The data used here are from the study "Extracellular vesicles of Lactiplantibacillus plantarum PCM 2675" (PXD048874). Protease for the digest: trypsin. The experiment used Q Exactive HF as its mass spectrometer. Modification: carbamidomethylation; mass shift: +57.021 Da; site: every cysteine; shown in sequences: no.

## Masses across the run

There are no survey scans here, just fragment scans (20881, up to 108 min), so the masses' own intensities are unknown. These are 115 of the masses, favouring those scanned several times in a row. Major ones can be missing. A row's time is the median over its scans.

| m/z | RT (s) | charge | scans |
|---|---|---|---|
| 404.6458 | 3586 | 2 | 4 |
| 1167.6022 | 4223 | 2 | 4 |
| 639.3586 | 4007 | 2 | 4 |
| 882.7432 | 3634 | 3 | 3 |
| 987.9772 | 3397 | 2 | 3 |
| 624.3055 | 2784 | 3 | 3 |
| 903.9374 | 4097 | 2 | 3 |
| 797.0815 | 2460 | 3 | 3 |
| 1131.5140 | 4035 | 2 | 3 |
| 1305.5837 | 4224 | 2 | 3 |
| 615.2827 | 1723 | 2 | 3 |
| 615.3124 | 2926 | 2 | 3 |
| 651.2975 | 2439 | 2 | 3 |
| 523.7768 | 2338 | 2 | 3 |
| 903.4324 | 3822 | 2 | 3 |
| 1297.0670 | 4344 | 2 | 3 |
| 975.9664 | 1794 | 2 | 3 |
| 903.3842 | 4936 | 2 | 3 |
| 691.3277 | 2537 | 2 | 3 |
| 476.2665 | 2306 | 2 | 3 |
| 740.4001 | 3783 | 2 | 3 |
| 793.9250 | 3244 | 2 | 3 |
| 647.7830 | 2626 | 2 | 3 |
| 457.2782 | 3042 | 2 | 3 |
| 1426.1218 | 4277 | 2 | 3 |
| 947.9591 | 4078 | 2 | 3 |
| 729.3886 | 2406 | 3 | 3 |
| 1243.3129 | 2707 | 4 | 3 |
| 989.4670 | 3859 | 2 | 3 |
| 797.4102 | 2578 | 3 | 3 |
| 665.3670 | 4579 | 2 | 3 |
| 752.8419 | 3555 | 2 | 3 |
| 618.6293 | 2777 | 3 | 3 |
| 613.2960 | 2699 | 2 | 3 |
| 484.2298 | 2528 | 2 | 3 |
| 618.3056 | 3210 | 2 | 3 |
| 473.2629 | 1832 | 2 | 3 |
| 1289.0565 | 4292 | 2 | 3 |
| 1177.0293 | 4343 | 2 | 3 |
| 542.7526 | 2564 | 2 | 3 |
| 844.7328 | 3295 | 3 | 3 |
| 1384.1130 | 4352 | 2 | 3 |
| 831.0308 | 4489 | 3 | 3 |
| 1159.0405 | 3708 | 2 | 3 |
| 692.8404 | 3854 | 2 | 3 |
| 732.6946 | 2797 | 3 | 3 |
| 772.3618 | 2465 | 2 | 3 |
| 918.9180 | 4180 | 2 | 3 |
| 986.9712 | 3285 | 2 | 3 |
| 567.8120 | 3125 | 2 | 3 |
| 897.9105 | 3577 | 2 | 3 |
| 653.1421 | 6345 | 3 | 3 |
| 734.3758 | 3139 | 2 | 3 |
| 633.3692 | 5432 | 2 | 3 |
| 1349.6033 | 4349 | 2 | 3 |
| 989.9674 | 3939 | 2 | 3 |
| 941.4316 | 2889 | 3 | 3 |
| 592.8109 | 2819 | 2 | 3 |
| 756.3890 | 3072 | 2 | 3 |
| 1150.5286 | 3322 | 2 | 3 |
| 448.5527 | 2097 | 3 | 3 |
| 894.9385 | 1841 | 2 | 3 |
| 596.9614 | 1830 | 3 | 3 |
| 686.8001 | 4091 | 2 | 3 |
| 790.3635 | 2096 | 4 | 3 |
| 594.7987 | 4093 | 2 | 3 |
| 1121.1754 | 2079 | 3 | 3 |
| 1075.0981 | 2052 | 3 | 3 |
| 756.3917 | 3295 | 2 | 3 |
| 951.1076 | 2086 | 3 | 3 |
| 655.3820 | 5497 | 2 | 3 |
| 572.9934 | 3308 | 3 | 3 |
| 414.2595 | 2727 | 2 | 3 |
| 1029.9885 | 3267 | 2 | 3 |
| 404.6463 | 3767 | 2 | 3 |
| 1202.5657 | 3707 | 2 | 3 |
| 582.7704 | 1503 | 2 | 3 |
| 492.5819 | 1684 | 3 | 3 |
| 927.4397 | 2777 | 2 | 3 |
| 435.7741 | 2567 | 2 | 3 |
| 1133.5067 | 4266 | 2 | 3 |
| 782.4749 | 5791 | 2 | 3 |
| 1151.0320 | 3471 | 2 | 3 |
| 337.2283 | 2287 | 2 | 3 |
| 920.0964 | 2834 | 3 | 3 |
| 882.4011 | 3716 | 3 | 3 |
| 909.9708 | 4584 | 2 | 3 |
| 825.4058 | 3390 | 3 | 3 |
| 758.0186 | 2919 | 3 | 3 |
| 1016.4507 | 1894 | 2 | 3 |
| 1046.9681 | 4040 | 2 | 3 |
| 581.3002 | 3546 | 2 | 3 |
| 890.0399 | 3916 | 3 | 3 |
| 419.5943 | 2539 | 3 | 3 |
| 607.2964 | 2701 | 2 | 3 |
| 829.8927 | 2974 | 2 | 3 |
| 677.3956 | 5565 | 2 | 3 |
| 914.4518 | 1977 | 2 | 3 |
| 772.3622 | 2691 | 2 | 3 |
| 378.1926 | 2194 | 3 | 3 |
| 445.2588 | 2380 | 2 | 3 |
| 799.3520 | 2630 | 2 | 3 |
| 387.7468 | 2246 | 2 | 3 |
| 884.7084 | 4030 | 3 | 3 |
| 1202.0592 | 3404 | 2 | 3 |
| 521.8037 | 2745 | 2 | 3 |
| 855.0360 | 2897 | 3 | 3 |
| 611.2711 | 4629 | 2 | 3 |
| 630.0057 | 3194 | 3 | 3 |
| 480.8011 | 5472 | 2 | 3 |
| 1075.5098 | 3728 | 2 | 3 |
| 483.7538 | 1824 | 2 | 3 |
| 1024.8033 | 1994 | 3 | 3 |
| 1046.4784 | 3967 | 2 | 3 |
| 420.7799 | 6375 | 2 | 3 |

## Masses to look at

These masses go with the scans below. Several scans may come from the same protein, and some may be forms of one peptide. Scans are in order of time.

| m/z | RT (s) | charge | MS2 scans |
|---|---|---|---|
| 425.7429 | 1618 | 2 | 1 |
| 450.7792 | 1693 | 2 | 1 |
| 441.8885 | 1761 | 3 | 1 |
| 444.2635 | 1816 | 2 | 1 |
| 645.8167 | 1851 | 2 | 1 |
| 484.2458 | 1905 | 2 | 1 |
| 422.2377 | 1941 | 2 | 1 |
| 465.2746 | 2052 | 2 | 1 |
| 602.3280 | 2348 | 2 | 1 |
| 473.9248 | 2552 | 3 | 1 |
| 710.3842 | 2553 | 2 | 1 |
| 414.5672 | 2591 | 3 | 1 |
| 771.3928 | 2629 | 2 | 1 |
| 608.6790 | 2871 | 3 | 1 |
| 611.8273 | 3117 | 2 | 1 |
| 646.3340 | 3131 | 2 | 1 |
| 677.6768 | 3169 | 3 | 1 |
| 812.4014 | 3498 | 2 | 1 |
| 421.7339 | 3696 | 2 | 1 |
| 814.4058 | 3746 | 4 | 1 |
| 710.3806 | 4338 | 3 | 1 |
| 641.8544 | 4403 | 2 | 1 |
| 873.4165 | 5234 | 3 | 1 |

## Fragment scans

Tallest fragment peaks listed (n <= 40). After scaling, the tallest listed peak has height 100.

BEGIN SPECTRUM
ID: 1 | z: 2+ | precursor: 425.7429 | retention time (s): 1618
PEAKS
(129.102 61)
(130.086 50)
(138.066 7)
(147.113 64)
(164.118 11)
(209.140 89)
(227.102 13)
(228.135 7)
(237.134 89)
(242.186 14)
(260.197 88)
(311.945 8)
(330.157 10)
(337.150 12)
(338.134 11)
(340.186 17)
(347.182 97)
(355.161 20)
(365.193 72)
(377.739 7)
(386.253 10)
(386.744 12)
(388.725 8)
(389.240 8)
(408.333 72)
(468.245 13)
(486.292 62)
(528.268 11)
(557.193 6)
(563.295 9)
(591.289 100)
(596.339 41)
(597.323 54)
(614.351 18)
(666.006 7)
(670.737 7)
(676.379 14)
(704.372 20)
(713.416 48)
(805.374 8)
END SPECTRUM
Interpreted peaks:
129.102 → y1-H2O
130.086 → y1-NH3
147.113 → y1
209.140 → a2
227.102 → int PE
228.135 → int VQ
237.134 → b2
242.186 → y2-H2O
260.197 → y2
337.150 → int QPE-H2O
340.186 → int PEL
347.182 → b3-H2O
355.161 → int QPE
365.193 → b3
389.240 → y3
468.245 → int QPEL
486.292 → y4
563.295 → a5
591.289 → b5
596.339 → y5-H2O
597.323 → y5-NH3
614.351 → y5
676.379 → a6
704.372 → b6
713.416 → y6
Proposed peptide: HVQPELK
Probability correct: 99%
Runners-up: none

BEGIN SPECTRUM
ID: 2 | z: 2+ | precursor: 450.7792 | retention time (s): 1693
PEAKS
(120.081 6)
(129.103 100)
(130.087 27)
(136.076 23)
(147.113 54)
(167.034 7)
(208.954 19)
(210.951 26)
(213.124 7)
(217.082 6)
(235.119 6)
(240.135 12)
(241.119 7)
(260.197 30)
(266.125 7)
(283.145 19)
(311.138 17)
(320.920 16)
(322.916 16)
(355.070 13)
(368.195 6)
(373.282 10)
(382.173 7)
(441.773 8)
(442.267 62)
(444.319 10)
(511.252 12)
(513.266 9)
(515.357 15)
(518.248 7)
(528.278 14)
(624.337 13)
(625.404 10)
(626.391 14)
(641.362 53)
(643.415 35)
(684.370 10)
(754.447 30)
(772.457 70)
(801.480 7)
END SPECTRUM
Interpreted peaks:
129.103 → y1-H2O
130.087 → y1-NH3
147.113 → y1
240.135 → b2-H2O
241.119 → b2-NH3
260.197 → y2
368.195 → b3-H2O
373.282 → y3
441.773 → prec-H2O 2+
442.267 → prec-NH3 2+
444.319 → y4
511.252 → b5-NH3
515.357 → y5
528.278 → b5
624.337 → b6-NH3
626.391 → y6-NH3
641.362 → b6
643.415 → y6
754.447 → b7
772.457 → y7
Proposed peptide: KEQAALLK
Probability correct: 99%
Runners-up: none

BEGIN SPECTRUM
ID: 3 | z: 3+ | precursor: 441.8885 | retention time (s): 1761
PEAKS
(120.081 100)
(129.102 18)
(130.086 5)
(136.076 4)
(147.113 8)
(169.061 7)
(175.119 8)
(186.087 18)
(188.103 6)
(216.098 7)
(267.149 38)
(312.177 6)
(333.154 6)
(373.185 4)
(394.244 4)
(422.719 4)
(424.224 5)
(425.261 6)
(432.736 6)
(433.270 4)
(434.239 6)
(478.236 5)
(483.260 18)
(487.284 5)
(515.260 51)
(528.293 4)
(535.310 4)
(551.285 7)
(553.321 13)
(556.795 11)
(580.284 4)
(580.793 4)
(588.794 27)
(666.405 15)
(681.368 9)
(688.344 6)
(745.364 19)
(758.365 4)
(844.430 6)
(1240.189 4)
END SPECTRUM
Interpreted peaks:
120.081 → F immonium
129.102 → y1-H2O
130.086 → y1-NH3
147.113 → y1
186.087 → int GQ
267.149 → a2
333.154 → int FGQ
373.185 → y6 2+
422.719 → y7 2+
478.236 → y8-NH3 2+
483.260 → y9-CH4SO 2+
487.284 → y4-CH4SO
515.260 → y9 2+
551.285 → y4
556.795 → y10-CH4SO 2+
580.284 → y10-NH3 2+
588.794 → y10 2+
681.368 → y6-CH4SO
688.344 → y5
745.364 → y6
844.430 → y7
Proposed peptide: FFGQVGHEM(+15.99)KK
Probability correct: 99%
Runners-up: none

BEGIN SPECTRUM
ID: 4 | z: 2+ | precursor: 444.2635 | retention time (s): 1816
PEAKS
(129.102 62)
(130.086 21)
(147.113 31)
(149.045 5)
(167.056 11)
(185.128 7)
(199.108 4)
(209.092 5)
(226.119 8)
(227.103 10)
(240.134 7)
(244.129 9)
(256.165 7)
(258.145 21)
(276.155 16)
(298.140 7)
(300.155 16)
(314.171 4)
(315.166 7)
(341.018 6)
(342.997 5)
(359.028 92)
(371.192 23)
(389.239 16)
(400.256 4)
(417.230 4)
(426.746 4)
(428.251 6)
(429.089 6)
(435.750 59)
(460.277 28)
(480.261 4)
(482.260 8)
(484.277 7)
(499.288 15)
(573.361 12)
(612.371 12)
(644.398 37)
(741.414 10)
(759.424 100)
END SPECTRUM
Interpreted peaks:
129.102 → y1-H2O
130.086 → y1-NH3
147.113 → y1
185.128 → int AI
226.119 → b2-H2O
227.103 → b2-NH3
244.129 → b2
256.165 → int AIA
258.145 → y2-H2O
276.155 → y2
298.140 → b3-NH3
300.155 → int DAI
314.171 → int ALE
315.166 → b3
371.192 → int DAIA
389.239 → y3
400.256 → a4
428.251 → b4
435.750 → prec-NH3 2+
460.277 → y4
482.260 → b5-NH3
499.288 → b5
573.361 → y5
612.371 → b6
644.398 → y6
741.414 → b7
759.424 → y7
Proposed peptide: KDAIALEK
Probability correct: 99%
Runners-up: none

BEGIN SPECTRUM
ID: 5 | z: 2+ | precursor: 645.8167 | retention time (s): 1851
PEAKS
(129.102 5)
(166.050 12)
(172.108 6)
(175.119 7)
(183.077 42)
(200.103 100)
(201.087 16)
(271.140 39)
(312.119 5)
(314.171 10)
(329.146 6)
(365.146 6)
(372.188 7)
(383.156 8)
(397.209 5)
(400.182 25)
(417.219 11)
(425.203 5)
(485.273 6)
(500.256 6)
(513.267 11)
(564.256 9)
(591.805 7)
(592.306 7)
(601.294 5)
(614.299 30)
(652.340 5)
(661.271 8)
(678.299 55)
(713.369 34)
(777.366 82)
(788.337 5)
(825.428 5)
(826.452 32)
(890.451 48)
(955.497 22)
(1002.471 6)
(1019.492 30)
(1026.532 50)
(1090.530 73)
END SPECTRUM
Interpreted peaks:
172.108 → a2
175.119 → y1
183.077 → b2-NH3
200.103 → b2
201.087 → int AE
271.140 → b3
314.171 → int AEI
329.146 → int QAE
372.188 → a4
383.156 → b4-NH3
400.182 → b4
417.219 → y3
485.273 → a5
500.256 → y4-CH4SO
513.267 → b5
564.256 → y4
614.299 → y5-CH4SO
661.271 → y5-NH3
678.299 → y5
713.369 → y6-CH4SO
777.366 → y6
826.452 → y7-CH4SO
890.451 → y7
955.497 → y8-CH4SO
1002.471 → y8-NH3
1019.492 → y8
1026.532 → y9-CH4SO
1090.530 → y9
Proposed peptide: AQAEIVNM(+15.99)QNR via the M+1 peak
Probability correct: 99%
Runners-up: none

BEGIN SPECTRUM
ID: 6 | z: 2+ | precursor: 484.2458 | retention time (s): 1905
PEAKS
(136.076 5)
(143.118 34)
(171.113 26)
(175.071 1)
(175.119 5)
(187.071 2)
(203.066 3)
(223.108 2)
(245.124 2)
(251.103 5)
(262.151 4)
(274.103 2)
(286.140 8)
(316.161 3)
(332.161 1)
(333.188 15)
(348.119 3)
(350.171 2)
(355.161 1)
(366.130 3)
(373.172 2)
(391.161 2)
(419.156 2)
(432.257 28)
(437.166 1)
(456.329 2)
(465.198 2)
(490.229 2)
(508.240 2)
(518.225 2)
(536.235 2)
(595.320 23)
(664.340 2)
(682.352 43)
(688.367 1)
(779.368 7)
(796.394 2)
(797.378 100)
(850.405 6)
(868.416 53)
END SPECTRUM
Interpreted peaks: none
Proposed peptide: none found
Some peaks fit a peptide that may have been co-isolated: VANSYVASR [z=2] - b2 171.113, y1 175.119, y2 262.151, y3 333.188, y4 432.257, y5 595.320, y6 682.352, y7 796.394

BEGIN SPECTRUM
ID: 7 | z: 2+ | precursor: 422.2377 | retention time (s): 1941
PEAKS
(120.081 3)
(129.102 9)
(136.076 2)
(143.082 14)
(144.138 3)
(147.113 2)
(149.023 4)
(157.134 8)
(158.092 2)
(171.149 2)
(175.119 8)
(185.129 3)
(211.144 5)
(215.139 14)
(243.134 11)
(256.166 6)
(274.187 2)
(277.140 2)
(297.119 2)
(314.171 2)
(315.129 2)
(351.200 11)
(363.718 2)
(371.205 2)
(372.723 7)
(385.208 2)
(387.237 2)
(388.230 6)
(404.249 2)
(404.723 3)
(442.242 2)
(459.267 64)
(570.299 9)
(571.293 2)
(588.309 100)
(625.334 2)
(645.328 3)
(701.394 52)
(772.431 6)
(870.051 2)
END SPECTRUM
Interpreted peaks:
143.082 → b2
157.134 → int AL-CO
158.092 → y1-NH3
175.119 → y1
185.129 → int AL
215.139 → int LE-CO
243.134 → int LE
256.166 → b3
274.187 → y2
297.119 → int EAN-H2O
314.171 → int ALE
315.129 → int EAN
351.200 → y6 2+
371.205 → y3-NH3
385.208 → b4
388.230 → y3
442.242 → y4-NH3
459.267 → y4
588.309 → y5
701.394 → y6
772.431 → y7
Proposed peptide: AALEANVR
Probability correct: 99%
Runners-up: none

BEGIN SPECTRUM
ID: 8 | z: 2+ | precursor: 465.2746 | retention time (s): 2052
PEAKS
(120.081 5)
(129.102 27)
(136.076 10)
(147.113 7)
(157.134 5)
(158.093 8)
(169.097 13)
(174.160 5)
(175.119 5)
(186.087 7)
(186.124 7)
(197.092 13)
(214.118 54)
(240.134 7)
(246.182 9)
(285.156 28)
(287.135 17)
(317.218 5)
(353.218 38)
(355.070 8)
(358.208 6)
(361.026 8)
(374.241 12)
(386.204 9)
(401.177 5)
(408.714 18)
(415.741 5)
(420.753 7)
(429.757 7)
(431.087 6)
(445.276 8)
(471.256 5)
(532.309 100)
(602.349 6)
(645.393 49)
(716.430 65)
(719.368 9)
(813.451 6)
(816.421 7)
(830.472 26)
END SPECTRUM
Interpreted peaks:
129.102 → y1-H2O
147.113 → y1
158.093 → int NA-CO
186.087 → int NA
186.124 → a2
197.092 → b2-NH3
214.118 → b2
246.182 → y2
285.156 → b3
287.135 → int SAGA
317.218 → y3
374.241 → y4
386.204 → int NAIS
415.741 → y9 2+
445.276 → y5
532.309 → y6
645.393 → y7
716.430 → y8
813.451 → y9-NH3
830.472 → y9
Proposed peptide: VNAISAGAVK
Probability correct: 99%
Runners-up: none

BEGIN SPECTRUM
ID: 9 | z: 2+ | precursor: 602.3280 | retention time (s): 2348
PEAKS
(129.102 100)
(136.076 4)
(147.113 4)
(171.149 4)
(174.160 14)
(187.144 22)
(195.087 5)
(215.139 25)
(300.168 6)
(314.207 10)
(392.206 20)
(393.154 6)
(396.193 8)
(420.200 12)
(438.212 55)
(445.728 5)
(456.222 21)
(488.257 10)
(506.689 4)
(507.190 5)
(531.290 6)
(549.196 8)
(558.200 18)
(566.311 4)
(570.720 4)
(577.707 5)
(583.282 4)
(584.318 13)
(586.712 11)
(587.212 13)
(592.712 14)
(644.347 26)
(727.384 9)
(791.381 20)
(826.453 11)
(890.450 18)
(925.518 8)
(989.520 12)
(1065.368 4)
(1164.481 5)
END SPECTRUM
Interpreted peaks:
187.144 → a2
215.139 → b2
314.207 → b3
396.193 → y7 2+
445.728 → y8 2+
488.257 → y4
644.347 → y6
727.384 → y7-CH4SO
791.381 → y7
826.453 → y8-CH4SO
890.450 → y8
925.518 → y9-CH4SO
989.520 → y9
Proposed peptide: TIVVM(+15.99)GVANQR
Probability correct: 99%
Runners-up: none

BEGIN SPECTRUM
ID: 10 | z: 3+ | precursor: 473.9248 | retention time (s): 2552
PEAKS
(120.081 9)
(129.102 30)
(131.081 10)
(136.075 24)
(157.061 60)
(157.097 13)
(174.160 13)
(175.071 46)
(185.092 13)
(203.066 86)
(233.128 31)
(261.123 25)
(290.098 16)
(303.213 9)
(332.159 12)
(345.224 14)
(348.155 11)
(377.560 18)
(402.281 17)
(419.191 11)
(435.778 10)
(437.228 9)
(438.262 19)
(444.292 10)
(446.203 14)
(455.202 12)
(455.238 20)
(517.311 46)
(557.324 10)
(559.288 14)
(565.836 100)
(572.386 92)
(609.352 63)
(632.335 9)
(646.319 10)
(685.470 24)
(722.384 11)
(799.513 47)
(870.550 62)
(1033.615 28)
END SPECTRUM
Interpreted peaks:
129.102 → y1-H2O
136.075 → Y immonium
157.097 → int SP-CO
175.071 → a2
185.092 → int SP
203.066 → b2
233.128 → int PY-CO
261.123 → int PY
290.098 → b3
303.213 → y2
332.159 → int PYA
348.155 → int SPY
377.560 → y10 3+
402.281 → y3
419.191 → int SPYA
435.778 → y8 2+
446.203 → int PYAN
517.311 → y9 2+
557.324 → y10-NH3 2+
559.288 → int PYANI
565.836 → y10 2+
572.386 → y5
609.352 → y11 2+
685.470 → y6
799.513 → y7
870.550 → y8
1033.615 → y9
Proposed peptide: SDSPYANIVAVRK
Probability correct: 99%
Runners-up: none

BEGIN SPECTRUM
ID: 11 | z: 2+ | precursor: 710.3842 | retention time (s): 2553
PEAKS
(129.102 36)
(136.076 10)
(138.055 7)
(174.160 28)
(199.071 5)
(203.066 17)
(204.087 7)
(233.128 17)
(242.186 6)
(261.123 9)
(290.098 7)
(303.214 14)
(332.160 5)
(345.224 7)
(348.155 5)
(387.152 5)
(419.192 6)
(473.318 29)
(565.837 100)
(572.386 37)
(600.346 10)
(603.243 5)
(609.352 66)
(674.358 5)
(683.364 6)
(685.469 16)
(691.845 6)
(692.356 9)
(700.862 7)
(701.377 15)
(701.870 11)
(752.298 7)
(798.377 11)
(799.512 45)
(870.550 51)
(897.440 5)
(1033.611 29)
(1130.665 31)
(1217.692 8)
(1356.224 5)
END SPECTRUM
The same neutral mass as scan 10, at another charge and at about the same time. Recurring here: that scan's y2, y5, y6, y7, y8, y9, y10 2+ and y11 2+.
Interpreted peaks:
129.102 → y1-H2O
136.076 → Y immonium
203.066 → b2
233.128 → int PY-CO
261.123 → int PY
290.098 → b3
303.214 → y2
332.160 → int PYA
348.155 → int SPY
387.152 → b4
419.192 → int SPYA
473.318 → y4
565.837 → y10 2+
572.386 → y5
600.346 → y11-H2O 2+
603.243 → b6-H2O
609.352 → y11 2+
685.469 → y6
701.377 → prec-H2O 2+
701.870 → prec-NH3 2+
799.512 → y7
870.550 → y8
1033.611 → y9
1130.665 → y10
1217.692 → y11
Proposed peptide: SDSPYANIVAVRK
Probability correct: 99%
Runners-up: none

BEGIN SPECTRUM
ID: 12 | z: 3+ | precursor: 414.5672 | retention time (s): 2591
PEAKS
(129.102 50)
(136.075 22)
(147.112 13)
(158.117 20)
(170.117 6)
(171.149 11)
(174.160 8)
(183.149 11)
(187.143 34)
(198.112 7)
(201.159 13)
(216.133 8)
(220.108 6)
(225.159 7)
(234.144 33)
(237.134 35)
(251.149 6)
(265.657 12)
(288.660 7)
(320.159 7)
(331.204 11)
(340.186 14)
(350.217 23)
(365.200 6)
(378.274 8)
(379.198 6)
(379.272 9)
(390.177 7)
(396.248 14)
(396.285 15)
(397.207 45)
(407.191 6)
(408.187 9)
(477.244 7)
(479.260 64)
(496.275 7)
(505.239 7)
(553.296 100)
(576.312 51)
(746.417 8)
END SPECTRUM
Interpreted peaks:
129.102 → y1-H2O
136.075 → Y immonium
147.112 → y1
216.133 → y2-H2O
234.144 → y2
237.134 → b2
251.149 → int HL
288.660 → b5 2+
320.159 → int GVY
340.186 → int LEP
350.217 → b3
379.198 → y3-H2O
397.207 → y3
407.191 → int GVYS
477.244 → int HLEP
479.260 → b4
496.275 → y4
553.296 → y5
576.312 → b5
746.417 → b7
Proposed peptide: VHLEPIGVYSK
Probability correct: 99%
Runners-up: none

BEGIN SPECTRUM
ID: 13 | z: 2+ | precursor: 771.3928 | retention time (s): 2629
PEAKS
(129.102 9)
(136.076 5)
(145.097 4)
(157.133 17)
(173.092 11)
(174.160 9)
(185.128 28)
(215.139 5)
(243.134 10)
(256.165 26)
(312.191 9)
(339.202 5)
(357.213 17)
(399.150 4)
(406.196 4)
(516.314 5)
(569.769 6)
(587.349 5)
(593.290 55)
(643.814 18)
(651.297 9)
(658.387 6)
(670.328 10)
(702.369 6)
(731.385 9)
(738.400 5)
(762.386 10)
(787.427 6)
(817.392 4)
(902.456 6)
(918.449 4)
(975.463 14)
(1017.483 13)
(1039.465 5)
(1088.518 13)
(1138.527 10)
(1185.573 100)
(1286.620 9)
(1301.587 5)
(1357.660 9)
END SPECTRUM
Interpreted peaks:
129.102 → y1-H2O
145.097 → int AT-CO
157.133 → a2
173.092 → int AT
185.128 → b2
256.165 → b3
339.202 → b4-H2O
357.213 → b4
399.150 → int PADD
516.314 → y4
587.349 → y5
593.290 → y11 2+
643.814 → y12 2+
658.387 → y6
670.328 → y13-H2O 2+
762.386 → prec-H2O 2+
787.427 → y7
902.456 → y8
1017.483 → y9
1088.518 → y10
1185.573 → y11
1286.620 → y12
1357.660 → y13
Proposed peptide: ALATPADDEAAQQLK
Probability correct: 99%
Runners-up: none
Probable second peptide in the scan: LEYYGTDHVQYR [z=2] - b2 243.134, b3 406.196, y5 702.369, y6 817.392, y8 975.463, y9 1138.527, y10 1301.587

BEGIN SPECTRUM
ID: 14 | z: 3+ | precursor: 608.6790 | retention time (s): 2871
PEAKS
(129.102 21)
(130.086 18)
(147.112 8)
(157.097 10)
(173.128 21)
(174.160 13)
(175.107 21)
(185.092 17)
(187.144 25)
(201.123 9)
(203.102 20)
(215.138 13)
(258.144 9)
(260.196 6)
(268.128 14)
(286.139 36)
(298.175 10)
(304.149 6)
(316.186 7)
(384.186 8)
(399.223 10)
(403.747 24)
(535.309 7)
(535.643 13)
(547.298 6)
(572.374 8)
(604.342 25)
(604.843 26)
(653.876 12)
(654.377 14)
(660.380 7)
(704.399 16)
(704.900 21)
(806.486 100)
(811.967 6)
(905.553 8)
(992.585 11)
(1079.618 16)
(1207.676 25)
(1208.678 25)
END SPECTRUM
Interpreted peaks:
129.102 → y1-H2O
130.086 → y1-NH3
147.112 → y1
157.097 → int VG
173.128 → int TV-CO
175.107 → a2
185.092 → b2-H2O
187.144 → y3 2+
201.123 → int TV
203.102 → b2
215.138 → int TI
258.144 → int TVG
260.196 → y2
286.139 → b3-H2O
298.175 → int TTI-H2O
304.149 → b3
316.186 → int TTI
399.223 → b4-H2O
403.747 → y7 2+
547.298 → int PHAQI
572.374 → y5
604.342 → y12 2+
604.843 → y12 2+ 13C
653.876 → y13 2+
654.377 → y13 2+ 13C
660.380 → int PHAQIL
704.399 → y14 2+
704.900 → y14 2+ 13C
806.486 → y7
905.553 → y8
992.585 → y9
1079.618 → y10
1207.676 → y12
1208.678 → y12 13C
Proposed peptide: TTTITVGASSVPHAQILK
Probability correct: 99%
Runners-up: none

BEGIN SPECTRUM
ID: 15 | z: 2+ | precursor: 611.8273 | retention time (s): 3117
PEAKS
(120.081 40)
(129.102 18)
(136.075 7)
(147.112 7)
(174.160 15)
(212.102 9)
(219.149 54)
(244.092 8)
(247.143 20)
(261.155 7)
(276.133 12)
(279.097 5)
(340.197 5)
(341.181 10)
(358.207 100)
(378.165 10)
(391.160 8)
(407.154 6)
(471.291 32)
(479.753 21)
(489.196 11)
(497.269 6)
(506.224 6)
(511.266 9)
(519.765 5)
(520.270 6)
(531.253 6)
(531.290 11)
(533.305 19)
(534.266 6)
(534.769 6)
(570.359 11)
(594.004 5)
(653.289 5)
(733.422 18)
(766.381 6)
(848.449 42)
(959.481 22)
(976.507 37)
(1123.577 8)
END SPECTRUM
Interpreted peaks:
120.081 → F immonium
129.102 → y1-H2O
136.075 → Y immonium
147.112 → y1
212.102 → int PN
219.149 → a2
244.092 → int QD
247.143 → b2
261.155 → y2
276.133 → int FQ
279.097 → int DY
340.197 → y3-H2O
341.181 → y3-NH3
358.207 → y3
378.165 → int DYV
391.160 → int FQD
407.154 → int QDY
471.291 → y4
479.753 → y8-H2O 2+
506.224 → int QDYV
570.359 → y5
653.289 → b5
733.422 → y6
848.449 → y7
959.481 → y8-NH3
976.507 → y8
1123.577 → y9
Proposed peptide: VFQDYVLPNK
Probability correct: 99%
Runners-up: none

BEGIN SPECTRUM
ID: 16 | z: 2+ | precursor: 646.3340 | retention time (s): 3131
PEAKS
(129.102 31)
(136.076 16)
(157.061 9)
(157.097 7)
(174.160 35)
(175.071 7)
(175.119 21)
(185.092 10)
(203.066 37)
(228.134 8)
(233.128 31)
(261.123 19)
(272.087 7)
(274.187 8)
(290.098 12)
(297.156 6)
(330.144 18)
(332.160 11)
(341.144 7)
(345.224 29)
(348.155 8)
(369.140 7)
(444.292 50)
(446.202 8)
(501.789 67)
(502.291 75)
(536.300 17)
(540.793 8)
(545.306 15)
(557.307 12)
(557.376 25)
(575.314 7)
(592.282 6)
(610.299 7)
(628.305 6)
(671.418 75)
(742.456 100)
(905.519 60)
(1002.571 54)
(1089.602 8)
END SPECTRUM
Against scan 10, this peptide measures about 128.10 Da lighter. Shared peaks include scan 10's b2 and b3. Moved by the same mass: scan 10's y2 to 175.119 (y1 here), y3 to 274.187 (y2 here), y5 to 444.292 (y4 here), y6 to 557.376 (y5 here), y7 to 671.418 (y6 here).
Interpreted peaks:
136.076 → Y immonium
157.097 → int SP-CO
175.071 → a2
175.119 → y1
185.092 → int SP
203.066 → b2
228.134 → int NI
233.128 → int PY-CO
261.123 → int PY
272.087 → b3-H2O
274.187 → y2
290.098 → b3
330.144 → int SPY-H2O
332.160 → int PYA
345.224 → y3
348.155 → int SPY
369.140 → b4-H2O
444.292 → y4
446.202 → int PYAN
501.789 → y9 2+
502.291 → y9 2+ 13C
536.300 → y10-H2O 2+
545.306 → y10 2+
557.376 → y5
671.418 → y6
742.456 → y7
905.519 → y8
1002.571 → y9
1089.602 → y10
Proposed peptide: SDSPYANIVAVR
Probability correct: 99%
Runners-up: none

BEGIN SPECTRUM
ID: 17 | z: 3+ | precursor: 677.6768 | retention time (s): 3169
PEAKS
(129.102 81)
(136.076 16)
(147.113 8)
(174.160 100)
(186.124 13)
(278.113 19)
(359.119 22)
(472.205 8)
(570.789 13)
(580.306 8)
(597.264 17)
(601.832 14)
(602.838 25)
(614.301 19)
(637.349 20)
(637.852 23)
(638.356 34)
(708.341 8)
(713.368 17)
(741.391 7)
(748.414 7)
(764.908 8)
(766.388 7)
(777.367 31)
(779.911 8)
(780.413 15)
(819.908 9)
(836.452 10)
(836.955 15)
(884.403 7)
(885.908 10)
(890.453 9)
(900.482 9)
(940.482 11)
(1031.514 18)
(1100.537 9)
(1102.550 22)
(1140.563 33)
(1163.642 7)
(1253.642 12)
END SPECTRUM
Interpreted peaks:
359.119 → b3
472.205 → b4
570.789 → b10 2+
614.301 → y5-CH4SO
713.368 → y6-CH4SO
741.391 → b6
777.367 → y6
779.911 → y13 2+
780.413 → y13 2+ 13C
836.452 → y14 2+
836.955 → y14 2+ 13C
890.453 → y7
900.482 → y15 2+
940.482 → b8
1140.563 → b10
1253.642 → b11
Proposed peptide: DDQLLRAQAEIVNM(+15.99)QNR via the M+1 peak
Probability correct: 90%
Runners-up: none

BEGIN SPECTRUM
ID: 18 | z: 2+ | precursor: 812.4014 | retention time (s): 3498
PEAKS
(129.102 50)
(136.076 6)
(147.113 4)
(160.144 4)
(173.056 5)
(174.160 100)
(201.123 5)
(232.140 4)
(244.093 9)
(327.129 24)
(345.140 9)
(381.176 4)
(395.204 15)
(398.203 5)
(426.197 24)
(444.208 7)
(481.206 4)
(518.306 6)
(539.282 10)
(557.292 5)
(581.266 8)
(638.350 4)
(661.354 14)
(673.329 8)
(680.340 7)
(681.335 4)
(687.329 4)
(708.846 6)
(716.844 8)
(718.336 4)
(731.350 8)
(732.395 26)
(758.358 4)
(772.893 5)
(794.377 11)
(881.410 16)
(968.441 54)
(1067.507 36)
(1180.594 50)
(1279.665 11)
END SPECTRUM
Interpreted peaks:
136.076 → Y immonium
173.056 → b2
201.123 → int TV
232.140 → y2
244.093 → b3
327.129 → b4-H2O
345.140 → b4
395.204 → y3
426.197 → b5-H2O
444.208 → b5
539.282 → b6-H2O
557.292 → b6
581.266 → y5
638.350 → b7-H2O
680.340 → y6
794.377 → y7
881.410 → y8
968.441 → y9
1067.507 → y10
1180.594 → y11
1279.665 → y12
Proposed peptide: DGATVLVSSNVADYGR
Probability correct: 99%
Runners-up: none

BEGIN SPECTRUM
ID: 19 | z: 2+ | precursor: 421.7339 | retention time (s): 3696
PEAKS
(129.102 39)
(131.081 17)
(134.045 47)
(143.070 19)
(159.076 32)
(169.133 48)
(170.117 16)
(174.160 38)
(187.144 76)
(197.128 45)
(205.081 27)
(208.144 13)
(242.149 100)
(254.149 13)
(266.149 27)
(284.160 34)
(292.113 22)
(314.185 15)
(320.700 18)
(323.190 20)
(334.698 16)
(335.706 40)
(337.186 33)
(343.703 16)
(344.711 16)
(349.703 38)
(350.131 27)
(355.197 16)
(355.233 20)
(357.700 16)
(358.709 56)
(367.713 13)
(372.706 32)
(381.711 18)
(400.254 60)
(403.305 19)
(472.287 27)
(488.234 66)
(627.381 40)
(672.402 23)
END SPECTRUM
Interpreted peaks:
134.045 → y1
205.081 → y2
242.149 → b3
266.149 → int PVS-H2O
284.160 → int PVS
292.113 → y3
355.197 → int PVSA
355.233 → b4
488.234 → y5
Proposed peptide: GAILPVSAD
Probability correct: 98%
Runners-up: none

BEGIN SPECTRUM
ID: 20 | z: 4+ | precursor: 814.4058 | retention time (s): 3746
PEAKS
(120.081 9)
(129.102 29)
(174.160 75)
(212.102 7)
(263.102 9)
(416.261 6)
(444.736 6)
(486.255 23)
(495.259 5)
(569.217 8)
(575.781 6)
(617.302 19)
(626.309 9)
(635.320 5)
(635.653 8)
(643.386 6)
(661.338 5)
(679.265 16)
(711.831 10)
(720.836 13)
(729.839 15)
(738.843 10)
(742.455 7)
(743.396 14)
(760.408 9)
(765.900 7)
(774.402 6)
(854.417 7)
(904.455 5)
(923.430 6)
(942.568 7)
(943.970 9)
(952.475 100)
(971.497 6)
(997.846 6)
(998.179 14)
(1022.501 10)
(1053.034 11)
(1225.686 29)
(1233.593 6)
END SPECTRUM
Interpreted peaks:
120.081 → F immonium
212.102 → int PN
263.102 → b2
416.261 → y3
575.781 → b10 2+
617.302 → b11-H2O 2+
626.309 → b11 2+
635.320 → y17 3+
635.653 → y17 3+ 13C
643.386 → y5
661.338 → int PNIHQA
679.265 → int PVDDDH
742.455 → y6
854.417 → y15 2+
923.430 → b8
942.568 → y8
943.970 → y17-NH3 2+
952.475 → y17 2+
997.846 → y27 3+
998.179 → y27 3+ 13C
1022.501 → b9
1225.686 → y11
1233.593 → b11-H2O
Proposed peptide: FDPNIHQAVQTVPVDDDHPADTVVQVLQR via the M+1 peak
Probability correct: 85%
Runners-up: none

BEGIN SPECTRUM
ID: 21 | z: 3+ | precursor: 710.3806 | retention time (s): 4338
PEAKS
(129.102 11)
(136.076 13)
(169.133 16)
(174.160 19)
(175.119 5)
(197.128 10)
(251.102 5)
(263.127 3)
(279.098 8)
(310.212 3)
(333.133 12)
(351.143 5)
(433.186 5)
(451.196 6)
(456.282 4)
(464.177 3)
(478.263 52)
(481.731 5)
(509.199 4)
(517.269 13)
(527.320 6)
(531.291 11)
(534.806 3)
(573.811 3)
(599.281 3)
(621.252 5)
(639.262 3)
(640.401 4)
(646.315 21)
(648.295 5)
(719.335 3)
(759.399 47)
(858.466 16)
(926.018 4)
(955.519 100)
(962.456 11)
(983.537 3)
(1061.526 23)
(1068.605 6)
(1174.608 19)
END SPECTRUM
Interpreted peaks:
136.076 → Y immonium
169.133 → int PV-CO
175.119 → y1
197.128 → int PV
251.102 → a2
279.098 → b2
310.212 → int VLP
456.282 → int KDVL
464.177 → b4
478.263 → y8 2+
481.731 → b9 2+
531.291 → y4
534.806 → y9 2+
646.315 → y5
648.295 → b6
719.335 → b7
759.399 → y6
858.466 → y7
926.018 → y17 2+
955.519 → y8
962.456 → b9
983.537 → y18 2+
1061.526 → b10
1068.605 → y9
1174.608 → b11
Proposed peptide: YDGQALAKDVLPVLDNLER
Probability correct: 99%
Runners-up: none

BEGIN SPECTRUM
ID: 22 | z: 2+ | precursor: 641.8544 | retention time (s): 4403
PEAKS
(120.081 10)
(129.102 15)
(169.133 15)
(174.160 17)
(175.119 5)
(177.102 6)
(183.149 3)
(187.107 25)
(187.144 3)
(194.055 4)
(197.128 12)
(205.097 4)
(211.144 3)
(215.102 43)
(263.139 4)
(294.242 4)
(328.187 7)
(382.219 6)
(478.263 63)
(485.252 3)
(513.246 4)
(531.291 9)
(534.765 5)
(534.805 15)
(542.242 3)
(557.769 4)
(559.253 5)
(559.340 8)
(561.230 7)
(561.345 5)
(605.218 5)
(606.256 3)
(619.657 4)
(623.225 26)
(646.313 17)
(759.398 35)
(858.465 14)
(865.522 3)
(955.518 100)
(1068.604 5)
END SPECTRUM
Relative to scan 21, the neutral mass is about 846.43 Da lighter. Shared peaks include scan 21's y4, y5, y6, y7, y8, y8 2+, y9 and y9 2+. Moved by the same mass: scan 21's b10 to 215.102 (b2 here), b11 to 328.187 (b3 here).
Interpreted peaks:
169.133 → int PV-CO
175.119 → y1
183.149 → int LP-CO
187.107 → a2
197.128 → int PV
211.144 → int LP
215.102 → b2
328.187 → b3
478.263 → y8 2+
531.291 → y4
534.805 → y9 2+
646.313 → y5
759.398 → y6
858.465 → y7
955.518 → y8
1068.604 → y9
Proposed peptide: DVLPVLDNLER
Probability correct: 99%
Runners-up: none

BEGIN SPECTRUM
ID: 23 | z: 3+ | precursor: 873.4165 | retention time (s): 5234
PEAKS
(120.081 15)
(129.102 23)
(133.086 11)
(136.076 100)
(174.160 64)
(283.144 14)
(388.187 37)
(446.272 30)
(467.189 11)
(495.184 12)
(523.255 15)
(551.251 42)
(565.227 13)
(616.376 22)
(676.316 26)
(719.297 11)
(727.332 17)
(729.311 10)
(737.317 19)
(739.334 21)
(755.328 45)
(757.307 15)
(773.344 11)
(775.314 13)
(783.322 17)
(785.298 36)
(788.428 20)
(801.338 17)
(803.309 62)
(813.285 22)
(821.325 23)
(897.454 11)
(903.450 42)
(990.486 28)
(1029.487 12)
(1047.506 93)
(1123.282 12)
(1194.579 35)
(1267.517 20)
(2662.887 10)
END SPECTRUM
Interpreted peaks: none
Proposed peptide: no confident match

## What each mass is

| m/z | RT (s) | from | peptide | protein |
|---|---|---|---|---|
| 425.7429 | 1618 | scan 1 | HVQPELK | Lipoprotein (A0A162HFI4) |
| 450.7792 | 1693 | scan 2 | KEQAALLK | grpE |
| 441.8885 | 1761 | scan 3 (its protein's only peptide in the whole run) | FFGQVGHEM(+15.99)KK | secE (rests on one peptide) |
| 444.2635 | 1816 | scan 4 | KDAIALEK | Lipoprotein (A0A162HFI4) |
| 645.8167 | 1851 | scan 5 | AQAEIVNM(+15.99)QNR via the M+1 peak | grpE |
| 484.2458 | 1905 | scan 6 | not assigned | - |
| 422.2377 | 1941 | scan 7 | AALEANVR | fabI |
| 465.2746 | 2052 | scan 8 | VNAISAGAVK | fabI |
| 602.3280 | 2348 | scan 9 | TIVVM(+15.99)GVANQR | fabI |
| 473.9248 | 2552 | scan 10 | SDSPYANIVAVRK | Lipoprotein (A0A162HFI4) |
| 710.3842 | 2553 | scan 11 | SDSPYANIVAVRK | Lipoprotein (A0A162HFI4) |
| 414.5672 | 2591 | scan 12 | VHLEPIGVYSK | Lipoprotein (A0A162HFI4) |
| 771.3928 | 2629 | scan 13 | ALATPADDEAAQQLK | grpE |
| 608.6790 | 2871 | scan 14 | TTTITVGASSVPHAQILK | Lipoprotein (A0A162HFI4) |
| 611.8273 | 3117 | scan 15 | VFQDYVLPNK | Lipoprotein (A0A162HFI4) |
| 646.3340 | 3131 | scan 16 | SDSPYANIVAVR | Lipoprotein (A0A162HFI4) |
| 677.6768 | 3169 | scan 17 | DDQLLRAQAEIVNM(+15.99)QNR via the M+1 peak | grpE |
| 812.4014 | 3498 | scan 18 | DGATVLVSSNVADYGR | Lipoprotein (A0A162HFI4) |
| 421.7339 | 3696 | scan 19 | GAILPVSAD | Lipoprotein (A0A162HFI4) |
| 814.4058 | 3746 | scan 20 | FDPNIHQAVQTVPVDDDHPADTVVQVLQR via the M+1 peak | grpE |
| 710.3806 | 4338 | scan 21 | YDGQALAKDVLPVLDNLER | grpE |
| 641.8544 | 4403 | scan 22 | DVLPVLDNLER | grpE |
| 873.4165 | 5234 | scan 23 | not assigned | - |

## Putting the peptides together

- Scans 1, 4, 10, 11, 12, 14, 15, 16, 18 and 19: 9 peptides of Lipoprotein (Lp19_1918, A0A162HFI4, Lactiplantibacillus plantarum). These scans cover residues 30-54, 64-73, 108-118, 128-143, 216-236 and 266-274 of its 274 residues.
- Scans 2, 5, 13, 17, 20, 21 and 22: 7 peptides of Protein GrpE (grpE, Q88VL9, Lactiplantibacillus plantarum). These scans cover residues 64-80, 83-124 and 153-181 of its 199 residues.
- Scans 7, 8 and 9: 3 peptides of Enoyl-[acyl-carrier-protein] reductase [NADH] (fabI, A0AAX6LFE7, Lactiplantibacillus pentosus). These scans cover residues 9-19, 162-169 and 182-191 of its 252 residues.